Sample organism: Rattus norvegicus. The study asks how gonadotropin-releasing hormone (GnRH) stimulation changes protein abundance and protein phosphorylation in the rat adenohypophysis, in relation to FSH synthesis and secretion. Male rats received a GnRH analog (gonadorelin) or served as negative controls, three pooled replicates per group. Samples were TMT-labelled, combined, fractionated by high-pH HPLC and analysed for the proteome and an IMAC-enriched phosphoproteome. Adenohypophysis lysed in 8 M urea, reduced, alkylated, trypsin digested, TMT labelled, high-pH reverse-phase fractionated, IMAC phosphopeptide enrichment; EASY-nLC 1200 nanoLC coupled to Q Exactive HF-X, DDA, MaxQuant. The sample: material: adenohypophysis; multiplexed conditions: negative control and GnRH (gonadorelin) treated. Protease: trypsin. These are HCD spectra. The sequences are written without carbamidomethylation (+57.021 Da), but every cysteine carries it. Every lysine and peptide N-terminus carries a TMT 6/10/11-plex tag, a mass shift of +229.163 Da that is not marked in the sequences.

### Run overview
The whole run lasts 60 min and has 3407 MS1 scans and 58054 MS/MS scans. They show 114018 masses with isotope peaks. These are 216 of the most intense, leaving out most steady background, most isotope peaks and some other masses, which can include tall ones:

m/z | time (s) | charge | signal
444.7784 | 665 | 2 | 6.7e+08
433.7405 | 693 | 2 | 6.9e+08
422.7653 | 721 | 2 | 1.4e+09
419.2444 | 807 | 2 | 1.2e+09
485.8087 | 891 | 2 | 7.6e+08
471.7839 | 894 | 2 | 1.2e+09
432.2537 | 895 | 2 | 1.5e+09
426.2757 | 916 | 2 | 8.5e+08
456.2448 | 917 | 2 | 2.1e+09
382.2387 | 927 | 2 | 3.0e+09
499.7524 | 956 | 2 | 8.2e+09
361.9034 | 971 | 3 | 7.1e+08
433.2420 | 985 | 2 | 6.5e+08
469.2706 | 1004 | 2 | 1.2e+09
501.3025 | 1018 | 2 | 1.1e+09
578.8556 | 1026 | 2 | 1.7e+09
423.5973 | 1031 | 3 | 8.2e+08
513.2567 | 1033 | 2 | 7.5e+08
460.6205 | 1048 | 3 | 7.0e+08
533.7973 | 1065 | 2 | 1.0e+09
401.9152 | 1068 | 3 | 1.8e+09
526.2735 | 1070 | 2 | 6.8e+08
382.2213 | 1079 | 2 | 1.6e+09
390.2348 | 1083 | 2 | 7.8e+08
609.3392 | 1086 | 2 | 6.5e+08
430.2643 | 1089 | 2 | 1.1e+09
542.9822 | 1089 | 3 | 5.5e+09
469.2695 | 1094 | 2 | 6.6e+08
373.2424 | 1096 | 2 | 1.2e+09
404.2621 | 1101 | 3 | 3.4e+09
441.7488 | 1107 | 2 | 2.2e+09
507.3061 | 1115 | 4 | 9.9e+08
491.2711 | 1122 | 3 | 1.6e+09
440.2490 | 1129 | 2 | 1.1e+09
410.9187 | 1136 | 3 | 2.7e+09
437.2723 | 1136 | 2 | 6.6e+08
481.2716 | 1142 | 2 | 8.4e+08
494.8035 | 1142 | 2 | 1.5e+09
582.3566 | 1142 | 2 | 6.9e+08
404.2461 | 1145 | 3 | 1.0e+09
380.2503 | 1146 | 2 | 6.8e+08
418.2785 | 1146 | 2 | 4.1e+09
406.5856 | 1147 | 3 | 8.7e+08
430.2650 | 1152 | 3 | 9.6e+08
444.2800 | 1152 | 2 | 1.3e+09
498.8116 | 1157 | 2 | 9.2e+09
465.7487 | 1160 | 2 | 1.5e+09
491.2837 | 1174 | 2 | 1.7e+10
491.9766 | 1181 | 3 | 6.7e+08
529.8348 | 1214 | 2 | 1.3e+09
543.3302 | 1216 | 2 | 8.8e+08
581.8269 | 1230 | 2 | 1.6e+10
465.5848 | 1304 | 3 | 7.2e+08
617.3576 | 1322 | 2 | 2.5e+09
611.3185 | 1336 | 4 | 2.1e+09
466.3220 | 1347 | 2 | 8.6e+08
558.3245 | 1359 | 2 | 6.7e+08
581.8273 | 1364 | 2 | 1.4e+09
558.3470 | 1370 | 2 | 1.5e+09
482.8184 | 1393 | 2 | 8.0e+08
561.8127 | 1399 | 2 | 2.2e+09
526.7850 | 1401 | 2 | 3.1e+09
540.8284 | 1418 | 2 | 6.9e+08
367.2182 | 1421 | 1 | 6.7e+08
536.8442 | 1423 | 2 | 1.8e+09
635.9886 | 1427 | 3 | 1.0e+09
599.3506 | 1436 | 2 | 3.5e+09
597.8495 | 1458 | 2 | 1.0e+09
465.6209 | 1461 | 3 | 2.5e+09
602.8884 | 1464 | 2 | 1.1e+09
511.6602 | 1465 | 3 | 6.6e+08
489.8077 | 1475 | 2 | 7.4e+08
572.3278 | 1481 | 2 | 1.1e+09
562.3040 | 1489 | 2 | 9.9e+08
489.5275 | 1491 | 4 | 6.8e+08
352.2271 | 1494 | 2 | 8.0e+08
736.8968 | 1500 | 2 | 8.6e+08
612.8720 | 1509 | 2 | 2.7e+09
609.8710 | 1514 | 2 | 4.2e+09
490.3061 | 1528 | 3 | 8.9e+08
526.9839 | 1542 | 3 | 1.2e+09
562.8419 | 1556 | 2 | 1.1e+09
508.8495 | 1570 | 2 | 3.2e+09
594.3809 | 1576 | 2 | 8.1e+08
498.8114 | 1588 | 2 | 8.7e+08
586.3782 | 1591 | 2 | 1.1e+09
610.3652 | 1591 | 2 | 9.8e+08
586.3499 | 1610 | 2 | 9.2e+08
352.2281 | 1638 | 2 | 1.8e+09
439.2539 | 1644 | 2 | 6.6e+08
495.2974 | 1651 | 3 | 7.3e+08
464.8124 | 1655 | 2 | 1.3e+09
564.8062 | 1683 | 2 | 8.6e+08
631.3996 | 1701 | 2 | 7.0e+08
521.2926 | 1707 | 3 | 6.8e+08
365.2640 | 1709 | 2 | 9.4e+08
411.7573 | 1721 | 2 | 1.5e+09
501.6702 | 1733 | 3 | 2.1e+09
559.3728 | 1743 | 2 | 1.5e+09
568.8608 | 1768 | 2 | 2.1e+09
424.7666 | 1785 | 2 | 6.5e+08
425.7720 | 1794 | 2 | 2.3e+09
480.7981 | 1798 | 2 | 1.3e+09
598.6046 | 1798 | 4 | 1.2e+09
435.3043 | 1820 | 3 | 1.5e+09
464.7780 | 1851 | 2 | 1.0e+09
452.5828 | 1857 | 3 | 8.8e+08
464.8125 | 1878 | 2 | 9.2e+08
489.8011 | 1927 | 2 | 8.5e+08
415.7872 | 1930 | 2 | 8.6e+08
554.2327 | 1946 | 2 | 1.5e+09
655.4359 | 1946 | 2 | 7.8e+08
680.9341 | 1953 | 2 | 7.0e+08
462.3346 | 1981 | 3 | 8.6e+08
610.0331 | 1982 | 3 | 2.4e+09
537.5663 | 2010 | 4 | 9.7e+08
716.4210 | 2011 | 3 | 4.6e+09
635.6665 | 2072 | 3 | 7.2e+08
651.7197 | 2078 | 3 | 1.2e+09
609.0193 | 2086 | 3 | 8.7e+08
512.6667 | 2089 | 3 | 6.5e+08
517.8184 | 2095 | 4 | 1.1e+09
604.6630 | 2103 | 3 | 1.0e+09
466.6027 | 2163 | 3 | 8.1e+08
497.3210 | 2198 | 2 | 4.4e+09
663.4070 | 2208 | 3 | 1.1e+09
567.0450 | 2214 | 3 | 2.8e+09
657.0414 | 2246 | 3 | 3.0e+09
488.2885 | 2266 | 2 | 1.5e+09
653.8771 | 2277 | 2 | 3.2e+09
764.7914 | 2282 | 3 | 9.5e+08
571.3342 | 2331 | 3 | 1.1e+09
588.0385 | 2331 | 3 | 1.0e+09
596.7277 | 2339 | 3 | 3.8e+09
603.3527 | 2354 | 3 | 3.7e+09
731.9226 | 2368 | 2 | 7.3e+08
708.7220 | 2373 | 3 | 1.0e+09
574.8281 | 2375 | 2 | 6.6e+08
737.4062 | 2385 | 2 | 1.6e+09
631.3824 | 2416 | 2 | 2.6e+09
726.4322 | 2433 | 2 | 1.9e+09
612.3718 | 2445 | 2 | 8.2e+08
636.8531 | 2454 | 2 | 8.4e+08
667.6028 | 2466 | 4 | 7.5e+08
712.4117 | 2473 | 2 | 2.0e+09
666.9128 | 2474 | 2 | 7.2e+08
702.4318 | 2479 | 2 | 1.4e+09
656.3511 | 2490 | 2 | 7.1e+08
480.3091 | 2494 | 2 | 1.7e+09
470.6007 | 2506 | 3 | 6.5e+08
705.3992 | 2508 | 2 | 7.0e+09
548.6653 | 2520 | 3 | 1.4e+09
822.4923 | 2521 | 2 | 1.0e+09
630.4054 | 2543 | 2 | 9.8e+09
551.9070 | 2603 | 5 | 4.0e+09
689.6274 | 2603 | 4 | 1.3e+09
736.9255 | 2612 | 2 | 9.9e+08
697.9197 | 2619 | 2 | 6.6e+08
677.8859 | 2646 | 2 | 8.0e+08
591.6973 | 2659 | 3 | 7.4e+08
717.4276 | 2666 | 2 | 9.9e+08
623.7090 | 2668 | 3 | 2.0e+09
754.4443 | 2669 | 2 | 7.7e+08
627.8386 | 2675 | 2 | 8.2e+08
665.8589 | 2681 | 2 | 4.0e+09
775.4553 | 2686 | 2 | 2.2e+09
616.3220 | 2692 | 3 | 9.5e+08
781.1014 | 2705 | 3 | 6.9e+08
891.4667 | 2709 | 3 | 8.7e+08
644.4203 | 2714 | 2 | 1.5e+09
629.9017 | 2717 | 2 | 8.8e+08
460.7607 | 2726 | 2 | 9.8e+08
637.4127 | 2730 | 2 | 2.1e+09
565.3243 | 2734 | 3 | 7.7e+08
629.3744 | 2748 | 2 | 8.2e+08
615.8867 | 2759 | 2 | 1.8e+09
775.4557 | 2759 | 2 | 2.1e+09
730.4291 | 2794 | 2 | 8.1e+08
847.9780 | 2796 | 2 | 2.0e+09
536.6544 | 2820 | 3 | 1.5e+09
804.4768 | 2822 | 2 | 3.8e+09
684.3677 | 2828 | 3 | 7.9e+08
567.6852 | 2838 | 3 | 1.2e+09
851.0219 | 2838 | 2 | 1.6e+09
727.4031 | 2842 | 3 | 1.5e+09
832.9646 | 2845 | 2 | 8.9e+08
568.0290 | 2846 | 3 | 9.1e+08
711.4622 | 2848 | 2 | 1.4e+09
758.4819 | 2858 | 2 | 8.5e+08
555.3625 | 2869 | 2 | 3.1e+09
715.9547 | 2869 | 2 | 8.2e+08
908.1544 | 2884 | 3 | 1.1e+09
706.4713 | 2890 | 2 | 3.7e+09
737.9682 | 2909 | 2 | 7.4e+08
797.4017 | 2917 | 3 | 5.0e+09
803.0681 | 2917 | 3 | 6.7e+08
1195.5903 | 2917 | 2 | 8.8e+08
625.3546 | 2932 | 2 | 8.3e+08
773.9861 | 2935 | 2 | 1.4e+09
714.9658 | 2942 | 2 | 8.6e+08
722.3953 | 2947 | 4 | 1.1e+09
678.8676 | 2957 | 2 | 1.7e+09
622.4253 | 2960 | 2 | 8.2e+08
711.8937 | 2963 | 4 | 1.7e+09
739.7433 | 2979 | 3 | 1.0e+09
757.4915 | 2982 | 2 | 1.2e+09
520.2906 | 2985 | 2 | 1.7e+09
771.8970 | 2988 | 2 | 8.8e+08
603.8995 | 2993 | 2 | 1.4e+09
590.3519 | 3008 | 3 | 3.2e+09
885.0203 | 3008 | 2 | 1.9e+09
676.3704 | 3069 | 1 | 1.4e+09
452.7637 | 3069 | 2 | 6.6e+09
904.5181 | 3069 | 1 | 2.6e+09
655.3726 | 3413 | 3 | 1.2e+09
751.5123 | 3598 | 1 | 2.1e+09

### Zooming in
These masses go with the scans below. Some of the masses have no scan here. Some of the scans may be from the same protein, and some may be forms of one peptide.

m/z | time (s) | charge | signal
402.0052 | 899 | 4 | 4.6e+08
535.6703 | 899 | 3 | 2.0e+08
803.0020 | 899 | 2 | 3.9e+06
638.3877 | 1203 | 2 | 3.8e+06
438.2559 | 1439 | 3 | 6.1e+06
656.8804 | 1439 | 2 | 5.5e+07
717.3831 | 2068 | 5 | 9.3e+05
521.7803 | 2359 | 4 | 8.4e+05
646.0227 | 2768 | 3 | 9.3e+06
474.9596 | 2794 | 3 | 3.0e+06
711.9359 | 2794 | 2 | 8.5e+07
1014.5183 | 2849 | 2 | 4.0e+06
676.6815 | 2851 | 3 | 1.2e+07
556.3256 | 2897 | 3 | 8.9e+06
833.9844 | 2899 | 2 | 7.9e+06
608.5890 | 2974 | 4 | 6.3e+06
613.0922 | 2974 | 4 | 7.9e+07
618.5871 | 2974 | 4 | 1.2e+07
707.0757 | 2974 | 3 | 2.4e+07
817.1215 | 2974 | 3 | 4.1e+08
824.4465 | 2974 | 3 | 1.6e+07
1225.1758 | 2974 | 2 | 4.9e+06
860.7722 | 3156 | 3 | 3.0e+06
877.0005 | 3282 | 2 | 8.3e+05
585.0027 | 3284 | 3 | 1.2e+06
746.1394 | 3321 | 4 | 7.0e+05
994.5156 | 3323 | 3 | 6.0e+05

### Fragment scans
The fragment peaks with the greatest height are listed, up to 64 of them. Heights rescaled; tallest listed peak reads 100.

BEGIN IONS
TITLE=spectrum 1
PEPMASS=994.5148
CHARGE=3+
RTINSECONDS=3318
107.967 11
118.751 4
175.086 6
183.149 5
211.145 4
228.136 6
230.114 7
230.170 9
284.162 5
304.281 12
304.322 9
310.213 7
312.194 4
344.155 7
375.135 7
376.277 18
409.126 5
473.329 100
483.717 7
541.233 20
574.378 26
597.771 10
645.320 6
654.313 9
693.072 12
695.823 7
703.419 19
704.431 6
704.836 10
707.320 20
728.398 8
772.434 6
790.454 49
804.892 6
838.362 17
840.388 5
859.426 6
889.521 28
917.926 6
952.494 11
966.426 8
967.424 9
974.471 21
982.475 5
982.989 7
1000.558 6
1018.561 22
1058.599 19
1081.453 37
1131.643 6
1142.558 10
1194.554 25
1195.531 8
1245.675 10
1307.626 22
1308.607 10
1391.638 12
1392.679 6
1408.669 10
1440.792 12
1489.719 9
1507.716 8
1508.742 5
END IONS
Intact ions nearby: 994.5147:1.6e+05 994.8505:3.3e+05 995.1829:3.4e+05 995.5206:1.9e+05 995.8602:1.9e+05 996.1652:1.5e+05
Best hit: DSGSMMQDLLTVTQNLEVSETPK
How sure: secure
Ion assignments:
228.136: NL internal
230.114: TQ internal
230.170: intact tag
344.155: TQN internal
375.135: MQD internal
376.277: y1
473.329: y2
574.378: y3
703.419: y4
707.320: b5
772.434: y5-H2O
790.454: y5
838.362: b6
889.521: y6
966.426: b7
967.424: b7 isotope
1000.558: y7-H2O
1018.561: y7
1081.453: b8
1131.643: y8
1194.554: b9
1245.675: y9
1307.626: b10
1391.638: b11-NH3
1408.669: b11
1489.719: b12-H2O
1507.716: b12

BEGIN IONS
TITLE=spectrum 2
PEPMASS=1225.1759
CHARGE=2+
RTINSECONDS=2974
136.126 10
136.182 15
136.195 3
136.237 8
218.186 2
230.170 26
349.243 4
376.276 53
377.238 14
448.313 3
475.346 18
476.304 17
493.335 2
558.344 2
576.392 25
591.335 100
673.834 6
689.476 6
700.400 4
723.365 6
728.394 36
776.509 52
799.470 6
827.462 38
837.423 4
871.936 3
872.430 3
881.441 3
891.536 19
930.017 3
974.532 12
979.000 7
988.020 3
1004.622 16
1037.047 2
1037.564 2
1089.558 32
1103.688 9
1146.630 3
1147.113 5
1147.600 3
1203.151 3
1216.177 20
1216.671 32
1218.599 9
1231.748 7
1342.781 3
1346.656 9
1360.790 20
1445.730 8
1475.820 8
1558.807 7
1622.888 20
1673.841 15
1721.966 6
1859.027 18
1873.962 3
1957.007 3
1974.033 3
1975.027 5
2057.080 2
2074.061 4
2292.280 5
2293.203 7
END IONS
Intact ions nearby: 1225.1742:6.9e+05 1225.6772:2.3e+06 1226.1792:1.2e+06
Best hit: FVDHVFDEQVIDSLTVK
How sure: secure
Ion assignments:
230.170: intact tag
349.243: a1
376.276: y1
377.238: b1
448.313: a2
475.346: y2
476.304: b2
576.392: y3
591.335: b3
673.834: b9++
689.476: y4
700.400: a4
723.365: b10++
728.394: b4
776.509: y5
799.470: a5
827.462: b5
837.423: b12++
871.936: b13-H2O++
872.430: b13-NH3++
891.536: y6
930.017: y14++
974.532: b6
979.000: b15-H2O++
1004.622: y7
1037.047: y16++
1089.558: b7
1103.688: y8
1216.177: parent-H2O++
1216.671: parent-NH3++
1218.599: b8
1231.748: y9
1342.781: y10-H2O
1346.656: b9
1360.790: y10
1445.730: b10
1475.820: y11
1558.807: b11
1622.888: y12
1673.841: b12
1721.966: y13
1859.027: y14
1873.962: b14
1957.007: b15-H2O
1974.033: y15
1975.027: y15 isotope
2074.061: b16

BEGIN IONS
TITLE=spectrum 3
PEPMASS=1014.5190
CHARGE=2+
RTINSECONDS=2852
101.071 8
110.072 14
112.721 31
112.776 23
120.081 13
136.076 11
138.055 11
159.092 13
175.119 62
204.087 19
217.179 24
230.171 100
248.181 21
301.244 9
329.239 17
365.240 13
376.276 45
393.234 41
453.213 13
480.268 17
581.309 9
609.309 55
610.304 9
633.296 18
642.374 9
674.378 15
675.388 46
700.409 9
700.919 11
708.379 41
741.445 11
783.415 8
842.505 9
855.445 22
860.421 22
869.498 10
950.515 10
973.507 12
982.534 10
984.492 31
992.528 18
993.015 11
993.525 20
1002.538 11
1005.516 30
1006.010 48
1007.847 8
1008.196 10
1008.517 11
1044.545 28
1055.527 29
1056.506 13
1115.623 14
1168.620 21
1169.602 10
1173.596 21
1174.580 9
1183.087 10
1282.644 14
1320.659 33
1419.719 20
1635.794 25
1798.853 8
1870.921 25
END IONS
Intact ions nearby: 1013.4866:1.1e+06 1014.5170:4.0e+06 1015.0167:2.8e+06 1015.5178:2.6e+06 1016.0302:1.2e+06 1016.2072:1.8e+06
Best hit: YSEVFEAINITNNER
How sure: secure
Ion assignments:
120.081: immonium F
136.076: immonium Y
175.119: y1
230.171: intact tag
365.240: a1
393.234: b1
480.268: b2
581.309: a3
609.309: b3
633.296: y5
708.379: b4
855.445: b5
860.421: y7
973.507: y8
984.492: b6
1005.516: parent-H2O++
1006.010: parent-NH3++
1044.545: y9
1055.527: b7
1168.620: b8
1173.596: y10
1282.644: b9
1320.659: y11
1419.719: y12
1635.794: y14

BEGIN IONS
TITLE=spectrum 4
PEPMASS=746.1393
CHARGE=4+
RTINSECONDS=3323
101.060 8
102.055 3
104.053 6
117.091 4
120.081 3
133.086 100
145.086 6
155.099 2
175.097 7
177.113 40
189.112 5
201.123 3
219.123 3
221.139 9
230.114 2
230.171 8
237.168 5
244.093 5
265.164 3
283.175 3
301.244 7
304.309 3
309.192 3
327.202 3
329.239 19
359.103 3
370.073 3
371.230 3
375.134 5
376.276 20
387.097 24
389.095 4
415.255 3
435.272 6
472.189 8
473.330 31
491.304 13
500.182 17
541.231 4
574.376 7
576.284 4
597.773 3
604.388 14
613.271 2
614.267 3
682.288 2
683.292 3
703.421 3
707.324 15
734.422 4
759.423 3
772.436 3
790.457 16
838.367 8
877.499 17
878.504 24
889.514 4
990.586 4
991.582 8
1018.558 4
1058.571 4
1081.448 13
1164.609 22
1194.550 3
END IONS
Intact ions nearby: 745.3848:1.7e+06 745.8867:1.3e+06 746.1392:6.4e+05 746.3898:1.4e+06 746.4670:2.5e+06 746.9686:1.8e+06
Same neutral mass as scan 1, in a different charge state and at about the same time. The peaks in common include that scan's b9, y1, y2, y3, y4, y5, y6 and y7.
Best hit: DSGSMMQDLLTVTQNLEVSETPK
How sure: secure
Ion assignments:
102.055: immonium E
104.053: immonium M
230.171: intact tag
237.168: y2++
375.134: MQD internal
376.276: y1
415.255: LTVT internal
473.330: y2
574.376: y3
576.284: b4
703.421: y4
707.324: b5
772.436: y5-H2O
790.457: y5
838.367: b6
889.514: y6
1018.558: y7
1081.448: b8
1194.550: b9

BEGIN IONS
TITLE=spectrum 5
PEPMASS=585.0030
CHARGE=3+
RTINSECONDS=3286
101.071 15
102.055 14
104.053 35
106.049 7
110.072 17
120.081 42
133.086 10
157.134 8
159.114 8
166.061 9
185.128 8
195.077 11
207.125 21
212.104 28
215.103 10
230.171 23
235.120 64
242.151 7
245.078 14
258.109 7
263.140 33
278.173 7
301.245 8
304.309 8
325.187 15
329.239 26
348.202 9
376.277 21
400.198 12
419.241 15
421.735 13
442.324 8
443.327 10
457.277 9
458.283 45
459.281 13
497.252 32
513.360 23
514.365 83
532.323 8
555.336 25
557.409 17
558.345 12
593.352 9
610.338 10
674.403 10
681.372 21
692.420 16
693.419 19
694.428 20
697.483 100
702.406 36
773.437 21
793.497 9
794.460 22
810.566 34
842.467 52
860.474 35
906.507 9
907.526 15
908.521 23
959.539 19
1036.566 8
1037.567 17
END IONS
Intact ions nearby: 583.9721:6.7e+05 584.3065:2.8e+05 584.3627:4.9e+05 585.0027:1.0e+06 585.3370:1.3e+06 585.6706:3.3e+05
Best hit: VEPFASVIALPHPF
How sure: secure
Ion assignments:
102.055: immonium E
110.072: immonium H
120.081: immonium F
230.171: intact tag
263.140: y2
301.245: a1
329.239: b1
348.202: LPH internal
400.198: y3
419.241: ALPH internal
458.283: b2
497.252: y4
555.336: b3
610.338: y5
681.372: y6
702.406: b4
773.437: b5
794.460: y7
842.467: b6-H2O
860.474: b6
959.539: b7

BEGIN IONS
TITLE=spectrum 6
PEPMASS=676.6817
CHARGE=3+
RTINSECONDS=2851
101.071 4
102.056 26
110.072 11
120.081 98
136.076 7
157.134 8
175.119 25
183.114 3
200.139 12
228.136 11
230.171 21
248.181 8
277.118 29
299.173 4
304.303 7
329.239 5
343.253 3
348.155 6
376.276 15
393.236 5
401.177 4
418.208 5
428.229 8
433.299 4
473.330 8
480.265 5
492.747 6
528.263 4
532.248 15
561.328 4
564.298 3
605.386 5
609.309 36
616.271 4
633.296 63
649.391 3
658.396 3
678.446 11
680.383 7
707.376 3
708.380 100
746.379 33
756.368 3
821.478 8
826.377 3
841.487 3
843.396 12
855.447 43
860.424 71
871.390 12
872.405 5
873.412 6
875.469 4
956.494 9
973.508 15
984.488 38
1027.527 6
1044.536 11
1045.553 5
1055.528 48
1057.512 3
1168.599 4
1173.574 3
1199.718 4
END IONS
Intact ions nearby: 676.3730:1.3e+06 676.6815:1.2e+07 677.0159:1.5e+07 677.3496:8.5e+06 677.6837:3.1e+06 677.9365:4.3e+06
The same neutral mass as scan 3, in a different charge state and at about the same time. Recurring here: that scan's b6, b7, b8, y1, y5, y7, y8 and y9.
Best hit: YSEVFEAINITNNER
How sure: secure
Ion assignments:
102.056: immonium E
120.081: immonium F
136.076: immonium Y
175.119: y1
200.139: IN-CO internal
228.136: IN internal
230.171: intact tag
277.118: FE internal
299.173: AIN internal
348.155: FEA internal
393.236: b1
401.177: y3-NH3
418.208: y3
480.265: b2
532.248: y4
609.309: b3
616.271: y5-NH3
633.296: y5
680.383: a4
708.380: b4
746.379: y6
843.396: y7-NH3
855.447: b5
860.424: y7
956.494: a6
973.508: y8
984.488: b6
1027.527: y9-NH3
1044.536: y9
1055.528: b7
1168.599: b8

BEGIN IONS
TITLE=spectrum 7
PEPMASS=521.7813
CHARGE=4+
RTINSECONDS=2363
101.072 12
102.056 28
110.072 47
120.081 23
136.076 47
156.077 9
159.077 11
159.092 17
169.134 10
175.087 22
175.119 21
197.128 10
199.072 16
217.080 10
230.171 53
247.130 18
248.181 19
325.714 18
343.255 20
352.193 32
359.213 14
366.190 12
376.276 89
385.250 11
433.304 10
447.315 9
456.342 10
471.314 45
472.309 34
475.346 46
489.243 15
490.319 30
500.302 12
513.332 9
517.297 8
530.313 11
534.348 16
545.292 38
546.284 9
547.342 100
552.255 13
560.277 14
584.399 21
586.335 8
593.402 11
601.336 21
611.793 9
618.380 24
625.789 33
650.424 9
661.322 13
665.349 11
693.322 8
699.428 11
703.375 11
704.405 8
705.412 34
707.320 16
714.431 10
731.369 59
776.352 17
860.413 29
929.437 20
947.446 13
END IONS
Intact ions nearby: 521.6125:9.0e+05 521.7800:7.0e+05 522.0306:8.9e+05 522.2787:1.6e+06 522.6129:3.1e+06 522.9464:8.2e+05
Best hit: EAM[Oxidation]EHPYFYPVVK
How sure: secure
Ion assignments:
102.056: immonium E
110.072: immonium H
120.081: immonium F
136.076: immonium Y
230.171: intact tag
359.213: b1
376.276: y1
475.346: y2
552.255: b7++
625.789: b8++
707.320: b9++
Probable co-eluting peptide: EWWESAGNK, charge 3, m/z 522.28; its peaks: y2 490.319, b2 545.292, y3 547.342, y4 618.380, y5 705.412, b3 731.369, b4 860.413, b5 947.446

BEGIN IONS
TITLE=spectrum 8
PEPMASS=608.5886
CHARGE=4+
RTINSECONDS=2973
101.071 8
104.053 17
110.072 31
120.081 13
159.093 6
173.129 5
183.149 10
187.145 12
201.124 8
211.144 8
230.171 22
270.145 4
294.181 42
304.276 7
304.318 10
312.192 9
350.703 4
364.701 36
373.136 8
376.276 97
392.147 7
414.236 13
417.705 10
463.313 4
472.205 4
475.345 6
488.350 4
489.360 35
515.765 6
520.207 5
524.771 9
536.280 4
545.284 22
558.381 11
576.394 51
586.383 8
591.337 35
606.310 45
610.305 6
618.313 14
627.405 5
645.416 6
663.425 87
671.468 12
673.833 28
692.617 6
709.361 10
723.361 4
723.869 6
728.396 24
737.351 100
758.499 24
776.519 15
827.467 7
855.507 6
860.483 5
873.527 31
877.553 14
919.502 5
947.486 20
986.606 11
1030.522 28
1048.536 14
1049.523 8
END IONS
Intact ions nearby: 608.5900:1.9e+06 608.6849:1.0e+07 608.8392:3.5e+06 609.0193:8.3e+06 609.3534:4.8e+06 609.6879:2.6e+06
Best hit: unknown

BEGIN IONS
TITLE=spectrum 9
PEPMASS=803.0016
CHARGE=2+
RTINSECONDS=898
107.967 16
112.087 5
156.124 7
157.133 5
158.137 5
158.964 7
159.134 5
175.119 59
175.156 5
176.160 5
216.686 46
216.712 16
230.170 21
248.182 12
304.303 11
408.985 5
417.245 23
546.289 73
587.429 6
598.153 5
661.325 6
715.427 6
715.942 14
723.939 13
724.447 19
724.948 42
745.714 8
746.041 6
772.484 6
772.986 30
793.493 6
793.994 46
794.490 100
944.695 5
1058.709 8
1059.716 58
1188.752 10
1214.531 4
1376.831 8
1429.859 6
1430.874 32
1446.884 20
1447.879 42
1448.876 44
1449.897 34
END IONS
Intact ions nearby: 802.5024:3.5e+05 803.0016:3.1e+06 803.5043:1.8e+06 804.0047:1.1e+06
Best hit: KKDELER
How sure: secure
Ion assignments:
112.087: immonium R-NH3
175.119: y1
230.170: intact tag
417.245: y3
546.289: y4
587.429: b1
661.325: y5
715.942: b6++
793.994: parent-H2O++
794.490: parent-NH3++
944.695: b2
1059.716: b3
1188.752: b4
1430.874: b6

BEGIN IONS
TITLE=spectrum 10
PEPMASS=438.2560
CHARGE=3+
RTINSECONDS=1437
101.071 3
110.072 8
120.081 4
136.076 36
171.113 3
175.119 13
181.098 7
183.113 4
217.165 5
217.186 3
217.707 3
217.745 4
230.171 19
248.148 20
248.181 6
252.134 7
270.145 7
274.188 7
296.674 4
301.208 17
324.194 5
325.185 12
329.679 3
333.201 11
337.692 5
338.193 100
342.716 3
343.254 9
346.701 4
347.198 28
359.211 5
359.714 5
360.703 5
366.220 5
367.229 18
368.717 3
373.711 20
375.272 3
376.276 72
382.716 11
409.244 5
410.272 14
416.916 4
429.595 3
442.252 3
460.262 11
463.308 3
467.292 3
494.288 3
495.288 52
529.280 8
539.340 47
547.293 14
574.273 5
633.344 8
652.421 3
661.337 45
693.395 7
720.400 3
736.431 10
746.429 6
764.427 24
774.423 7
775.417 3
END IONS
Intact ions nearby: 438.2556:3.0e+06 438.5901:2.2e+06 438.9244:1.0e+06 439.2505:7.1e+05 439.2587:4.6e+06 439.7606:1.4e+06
Best hit: ETSNLYK
How sure: secure
Ion assignments:
136.076: immonium Y
230.171: intact tag
359.211: b1
376.276: y1
442.252: b2-H2O
460.262: b2
529.280: b3-H2O
539.340: y2
547.293: b3
633.344: a4
652.421: y3
661.337: b4
746.429: a5
774.423: b5

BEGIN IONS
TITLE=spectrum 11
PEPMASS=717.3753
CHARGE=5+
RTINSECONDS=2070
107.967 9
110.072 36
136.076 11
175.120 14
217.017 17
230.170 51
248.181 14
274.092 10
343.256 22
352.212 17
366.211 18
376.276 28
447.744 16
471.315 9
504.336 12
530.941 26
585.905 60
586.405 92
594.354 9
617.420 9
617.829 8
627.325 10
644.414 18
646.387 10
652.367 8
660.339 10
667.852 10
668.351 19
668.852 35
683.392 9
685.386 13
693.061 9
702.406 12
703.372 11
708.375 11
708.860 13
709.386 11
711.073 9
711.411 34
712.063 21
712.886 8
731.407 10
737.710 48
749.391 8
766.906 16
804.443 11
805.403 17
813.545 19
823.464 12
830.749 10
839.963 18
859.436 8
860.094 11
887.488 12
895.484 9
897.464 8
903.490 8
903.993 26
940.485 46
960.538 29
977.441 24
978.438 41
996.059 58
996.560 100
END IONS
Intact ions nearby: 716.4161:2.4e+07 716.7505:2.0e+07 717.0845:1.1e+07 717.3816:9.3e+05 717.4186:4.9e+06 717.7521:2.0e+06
Best hit: not identified

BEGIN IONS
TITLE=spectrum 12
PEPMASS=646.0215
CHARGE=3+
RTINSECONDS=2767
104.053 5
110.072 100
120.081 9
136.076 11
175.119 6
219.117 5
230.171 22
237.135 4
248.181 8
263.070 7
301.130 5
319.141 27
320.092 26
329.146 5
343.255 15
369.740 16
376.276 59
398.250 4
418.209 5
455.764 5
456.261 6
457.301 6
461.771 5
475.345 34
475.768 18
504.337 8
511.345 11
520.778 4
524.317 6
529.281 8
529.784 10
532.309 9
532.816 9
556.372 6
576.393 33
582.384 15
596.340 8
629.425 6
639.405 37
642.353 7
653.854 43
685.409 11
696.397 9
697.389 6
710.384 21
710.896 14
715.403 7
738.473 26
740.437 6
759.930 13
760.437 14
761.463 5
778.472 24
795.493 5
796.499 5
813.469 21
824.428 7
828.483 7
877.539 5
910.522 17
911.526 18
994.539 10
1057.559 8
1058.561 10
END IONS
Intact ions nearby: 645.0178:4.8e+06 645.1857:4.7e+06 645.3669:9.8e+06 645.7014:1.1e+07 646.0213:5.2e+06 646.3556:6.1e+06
Best hit: NLVEQHIQDIVVHY
How sure: secure
Ion assignments:
110.072: immonium H
136.076: immonium Y
230.171: intact tag
301.130: y2-H2O
319.141: y2
418.209: y3
457.301: b2
475.768: b6++
532.309: b7++
532.816: b7++ isotope
556.372: b3
596.340: b8++
653.854: b9++
685.409: b4
759.930: b11++
760.437: b11++ isotope
813.469: b5

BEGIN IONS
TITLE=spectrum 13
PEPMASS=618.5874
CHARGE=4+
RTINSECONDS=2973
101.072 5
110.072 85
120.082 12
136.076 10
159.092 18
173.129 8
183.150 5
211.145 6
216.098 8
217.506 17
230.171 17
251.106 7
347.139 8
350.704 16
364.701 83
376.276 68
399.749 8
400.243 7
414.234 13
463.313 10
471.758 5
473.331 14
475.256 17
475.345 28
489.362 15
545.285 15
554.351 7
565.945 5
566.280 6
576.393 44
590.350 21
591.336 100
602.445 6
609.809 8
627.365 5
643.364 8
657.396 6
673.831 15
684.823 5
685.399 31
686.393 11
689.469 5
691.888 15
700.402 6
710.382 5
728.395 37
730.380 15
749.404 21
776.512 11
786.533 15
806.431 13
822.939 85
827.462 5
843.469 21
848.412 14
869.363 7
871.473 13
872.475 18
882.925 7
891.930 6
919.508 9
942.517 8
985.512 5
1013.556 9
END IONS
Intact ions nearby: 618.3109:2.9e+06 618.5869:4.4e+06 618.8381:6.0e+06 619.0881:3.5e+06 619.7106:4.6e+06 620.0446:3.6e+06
Compared with scan 2, the neutral mass is about 21.98 Da heavier. Recurring here: scan 2's b4, b5, b9++, y1, y2, y3, y4 and y5. Shifted by that mass, divided by the ion's charge: scan 2's b12++ to 848.412.
Best hit: FVDHVFDEQVIDSLTVK with a sodium ion in place of a proton (+21.982 Da); the site is not settled
How sure: probable
Ion assignments:
101.072: immonium Q
110.072: immonium H
120.082: immonium F
230.171: intact tag
364.701: b4++
376.276: y1
414.234: b5++
475.345: y2
545.285: b7++
576.393: y3
591.336: b3
609.809: b8++
627.365: y9++
673.831: b9++
689.469: y4
691.888: y10++
700.402: a4
710.382: b4-H2O
728.395: b4
749.404: y11++
776.512: y5
822.939: y12++
827.462: b5
848.412: b12++
872.475: y13++
882.925: b13-H2O++
891.930: b13++

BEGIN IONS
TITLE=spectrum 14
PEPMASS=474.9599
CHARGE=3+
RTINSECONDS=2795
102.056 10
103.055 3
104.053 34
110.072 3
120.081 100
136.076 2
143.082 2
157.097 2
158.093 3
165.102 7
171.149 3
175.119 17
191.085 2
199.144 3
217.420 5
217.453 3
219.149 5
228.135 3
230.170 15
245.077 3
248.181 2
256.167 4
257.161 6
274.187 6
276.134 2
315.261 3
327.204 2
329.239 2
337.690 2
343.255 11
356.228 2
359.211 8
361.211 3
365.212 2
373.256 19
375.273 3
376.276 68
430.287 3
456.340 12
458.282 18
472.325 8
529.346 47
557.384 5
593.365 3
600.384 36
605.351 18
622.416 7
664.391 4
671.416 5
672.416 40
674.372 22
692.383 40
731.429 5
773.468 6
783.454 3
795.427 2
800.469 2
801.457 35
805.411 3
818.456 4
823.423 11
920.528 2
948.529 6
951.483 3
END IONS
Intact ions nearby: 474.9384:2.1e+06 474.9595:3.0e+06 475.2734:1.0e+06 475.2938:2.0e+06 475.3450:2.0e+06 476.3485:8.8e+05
Best hit: LITDEFVK
How sure: secure
Ion assignments:
102.056: immonium E
120.081: immonium F
230.170: intact tag
245.077: DE internal
315.261: a1
343.255: b1
376.276: y1
456.340: b2
557.384: b3
622.416: y3
672.416: b4
773.468: a5
783.454: b5-H2O
801.457: b5
920.528: a6
948.529: b6
Probable co-eluting peptide: EVFSMAGVVVR, charge 3, m/z 474.94; its peaks: y1 175.119, y2 274.187, y3 373.256, b2 458.282, y4 472.325, y5 529.346, y6 600.384, b3 605.351, b4 692.383, y7 731.429, y8 818.456, b5 823.423, b7 951.483

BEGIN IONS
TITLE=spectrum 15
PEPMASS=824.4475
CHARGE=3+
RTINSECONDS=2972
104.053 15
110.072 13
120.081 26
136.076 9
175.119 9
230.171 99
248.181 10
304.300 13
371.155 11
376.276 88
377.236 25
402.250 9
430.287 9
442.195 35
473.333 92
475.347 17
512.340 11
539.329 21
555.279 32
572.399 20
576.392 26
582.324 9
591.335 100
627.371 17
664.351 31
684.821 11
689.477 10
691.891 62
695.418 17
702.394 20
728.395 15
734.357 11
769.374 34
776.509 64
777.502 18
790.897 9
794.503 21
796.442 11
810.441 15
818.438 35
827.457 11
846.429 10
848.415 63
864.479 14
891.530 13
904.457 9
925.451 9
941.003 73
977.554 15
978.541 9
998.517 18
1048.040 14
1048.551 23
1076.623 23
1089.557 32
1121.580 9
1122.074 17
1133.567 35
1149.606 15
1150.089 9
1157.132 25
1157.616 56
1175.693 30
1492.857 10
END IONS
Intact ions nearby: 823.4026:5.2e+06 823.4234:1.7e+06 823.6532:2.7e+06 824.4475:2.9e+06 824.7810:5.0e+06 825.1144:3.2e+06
The same neutral mass as scan 13, in a different charge state and at about the same time. A modification may sit on another residue here, which would move the fragments between the two sites. The peaks in common include scan 13's b5, b12++, y1, y2, y3, y4, y5 and y10++.
Best hit: FVDHVFDEQVIDSLTVK with a sodium ion in place of a proton (+21.982 Da); the site is not settled
How sure: probable
Ion assignments:
110.072: immonium H
120.081: immonium F
230.171: intact tag
376.276: y1
377.236: b1
475.347: y2
576.392: y3
591.335: b3
684.821: b9++
689.477: y4
691.891: y10++
728.395: b4
734.357: b10++
776.509: y5
790.897: b11++
818.438: parent-H2O+++
827.457: b5
848.415: b12++
891.530: y6
941.003: y14++
998.517: y15++
1048.040: y16++
1089.557: b7

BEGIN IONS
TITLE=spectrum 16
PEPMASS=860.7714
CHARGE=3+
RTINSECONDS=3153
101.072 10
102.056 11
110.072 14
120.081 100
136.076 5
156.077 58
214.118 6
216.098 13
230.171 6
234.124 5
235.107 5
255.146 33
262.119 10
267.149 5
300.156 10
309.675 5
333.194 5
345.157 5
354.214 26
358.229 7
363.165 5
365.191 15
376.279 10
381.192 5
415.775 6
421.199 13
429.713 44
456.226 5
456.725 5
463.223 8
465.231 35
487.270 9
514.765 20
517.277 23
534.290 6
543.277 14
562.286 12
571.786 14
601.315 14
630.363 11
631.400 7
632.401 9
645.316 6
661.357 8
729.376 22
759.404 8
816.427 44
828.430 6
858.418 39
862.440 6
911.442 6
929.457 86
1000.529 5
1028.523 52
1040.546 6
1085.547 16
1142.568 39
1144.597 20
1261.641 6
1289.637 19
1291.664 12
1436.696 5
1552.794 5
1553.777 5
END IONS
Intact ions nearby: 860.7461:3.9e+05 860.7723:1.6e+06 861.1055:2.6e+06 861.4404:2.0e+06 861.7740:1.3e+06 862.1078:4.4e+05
Best hit: QENQEAVGGFFSQIGELYVVH
How sure: secure
Ion assignments:
101.072: immonium Q
102.056: immonium E
110.072: immonium H
120.081: immonium F
136.076: immonium Y
156.077: y1
214.118: VGG internal
216.098: SQ internal
230.171: intact tag
235.107: FS internal
255.146: y2
262.119: GGF internal
300.156: EAV internal
345.157: FSQ-H2O internal
354.214: y3
358.229: b1
363.165: FSQ internal
463.223: GELY internal
487.270: b2
517.277: y4
601.315: b3
630.363: y5
729.376: b4
759.404: y6
816.427: y7
858.418: b5
911.442: b6-H2O
929.457: b6
1000.529: a7
1028.523: b7
1040.546: y9-NH3
1085.547: b8
1142.568: b9
1144.597: y10
1261.641: a10
1289.637: b10
1291.664: y11
1436.696: b11
1552.794: y14

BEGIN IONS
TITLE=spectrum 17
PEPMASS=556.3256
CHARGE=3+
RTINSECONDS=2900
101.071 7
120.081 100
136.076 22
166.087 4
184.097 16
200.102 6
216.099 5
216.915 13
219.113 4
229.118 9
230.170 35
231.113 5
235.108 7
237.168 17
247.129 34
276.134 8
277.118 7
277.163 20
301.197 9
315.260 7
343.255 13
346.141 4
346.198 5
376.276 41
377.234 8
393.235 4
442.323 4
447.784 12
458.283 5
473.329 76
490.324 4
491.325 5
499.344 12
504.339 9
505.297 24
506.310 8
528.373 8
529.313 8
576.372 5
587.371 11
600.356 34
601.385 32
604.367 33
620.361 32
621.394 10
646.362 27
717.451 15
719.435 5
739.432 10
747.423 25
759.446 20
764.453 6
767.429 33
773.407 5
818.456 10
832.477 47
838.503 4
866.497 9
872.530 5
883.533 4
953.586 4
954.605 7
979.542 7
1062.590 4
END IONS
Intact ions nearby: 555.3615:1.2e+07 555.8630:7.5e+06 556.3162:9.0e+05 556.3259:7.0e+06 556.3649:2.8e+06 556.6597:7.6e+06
Best hit: FQVLDFTNPK
How sure: secure
Ion assignments:
101.071: immonium Q
120.081: immonium F
216.099: TN internal
229.118: LD internal
230.170: intact tag
237.168: y2++
376.276: y1
473.329: y2
505.297: b2
576.372: a3
587.371: y3
604.367: b3
717.451: b4
818.456: y5-NH3
832.477: b5
979.542: b6
1062.590: b7-H2O

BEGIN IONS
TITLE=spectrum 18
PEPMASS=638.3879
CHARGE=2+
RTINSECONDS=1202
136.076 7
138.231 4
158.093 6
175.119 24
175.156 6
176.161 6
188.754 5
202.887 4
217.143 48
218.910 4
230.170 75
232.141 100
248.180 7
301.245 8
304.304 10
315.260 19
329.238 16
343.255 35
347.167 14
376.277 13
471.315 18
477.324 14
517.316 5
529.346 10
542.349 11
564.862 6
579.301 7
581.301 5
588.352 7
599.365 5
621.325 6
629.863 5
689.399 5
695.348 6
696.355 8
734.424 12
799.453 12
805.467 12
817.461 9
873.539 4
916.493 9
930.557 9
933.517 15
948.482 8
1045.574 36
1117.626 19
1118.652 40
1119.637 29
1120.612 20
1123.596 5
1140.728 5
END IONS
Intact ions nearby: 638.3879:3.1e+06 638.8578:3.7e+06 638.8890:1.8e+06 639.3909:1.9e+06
Best hit: IQAGAETK
How sure: secure
Ion assignments:
230.170: intact tag
315.260: a1
343.255: b1
376.277: y1
471.315: b2
477.324: y2
542.349: b3
588.352: y3-H2O
599.365: b4
629.863: parent-NH3++
734.424: y5
799.453: b6
805.467: y6
916.493: y7-NH3
933.517: y7

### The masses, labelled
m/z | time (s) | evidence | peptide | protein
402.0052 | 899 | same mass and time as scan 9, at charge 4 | KKDELER | Rps5
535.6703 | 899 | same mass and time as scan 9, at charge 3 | KKDELER | Rps5
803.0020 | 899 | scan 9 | KKDELER | Rps5
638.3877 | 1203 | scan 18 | IQAGAETK | Maged2
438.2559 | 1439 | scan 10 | ETSNLYK | Nipsnap1
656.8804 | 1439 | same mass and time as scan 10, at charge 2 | ETSNLYK | Nipsnap1
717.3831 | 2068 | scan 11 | unlabelled | -
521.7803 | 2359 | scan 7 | EAM[Oxidation]EHPYFYPVVK | Csnk2a2
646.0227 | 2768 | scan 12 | NLVEQHIQDIVVHY | Rpn1
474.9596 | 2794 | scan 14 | LITDEFVK | Maged2
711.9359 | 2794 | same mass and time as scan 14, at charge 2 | LITDEFVK | Maged2
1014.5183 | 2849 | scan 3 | YSEVFEAINITNNER | Csnk2a2
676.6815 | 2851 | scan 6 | YSEVFEAINITNNER | Csnk2a2
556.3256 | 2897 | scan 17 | FQVLDFTNPK | Mrpl1
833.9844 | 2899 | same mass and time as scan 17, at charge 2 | FQVLDFTNPK | Mrpl1
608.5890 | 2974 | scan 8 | unlabelled | -
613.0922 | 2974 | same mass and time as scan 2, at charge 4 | FVDHVFDEQVIDSLTVK | Rpn1
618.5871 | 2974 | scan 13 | FVDHVFDEQVIDSLTVK with a sodium ion in place of a proton (+21.982 Da); the site is not settled | Rpn1
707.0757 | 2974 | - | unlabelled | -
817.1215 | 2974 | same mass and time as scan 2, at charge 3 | FVDHVFDEQVIDSLTVK | Rpn1
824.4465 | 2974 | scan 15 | FVDHVFDEQVIDSLTVK + a sodium ion in place of a proton (+21.982 Da) (site open) | Rpn1
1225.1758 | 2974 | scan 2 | FVDHVFDEQVIDSLTVK | Rpn1
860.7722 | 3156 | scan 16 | QENQEAVGGFFSQIGELYVVH | Nipsnap1
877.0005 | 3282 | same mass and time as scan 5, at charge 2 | VEPFASVIALPHPF | Mrpl1
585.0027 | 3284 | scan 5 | VEPFASVIALPHPF | Mrpl1
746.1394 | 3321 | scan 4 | DSGSMMQDLLTVTQNLEVSETPK | Maged2
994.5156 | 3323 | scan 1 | DSGSMMQDLLTVTQNLEVSETPK | Maged2

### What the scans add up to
- Scans 1, 4, 14 and 18: 3 peptides of Melanoma-associated antigen D1 (Maged2, A0A0G2K8U1). These scans cover residues 22-44, 415-422 and 531-538 of its 618 residues.
- Scans 2, 12, 13 and 15: 2 peptides of Dolichyl-diphosphooligosaccharide--protein glycosyltransferase subunit 1 (Rpn1, P07153). These scans cover residues 353-369 and 413-426 of its 605 residues.
- Scans 3, 6 and 7: 2 peptides of Casein kinase II subunit alpha (Csnk2a2, F7FH41). These scans cover residues 163-177 and 430-442 of its 462 residues.
- Scans 5 and 17: 2 peptides of Large ribosomal subunit protein uL1m (Mrpl1, D3ZFE9). These scans cover residues 138-147 and 166-179 of its 350 residues.
- Scans 10 and 16: 2 peptides of Nipsnap homolog 1 (Nipsnap1, A0A8I6ALY8). These scans cover residues 97-103 and 242-262 of its 314 residues.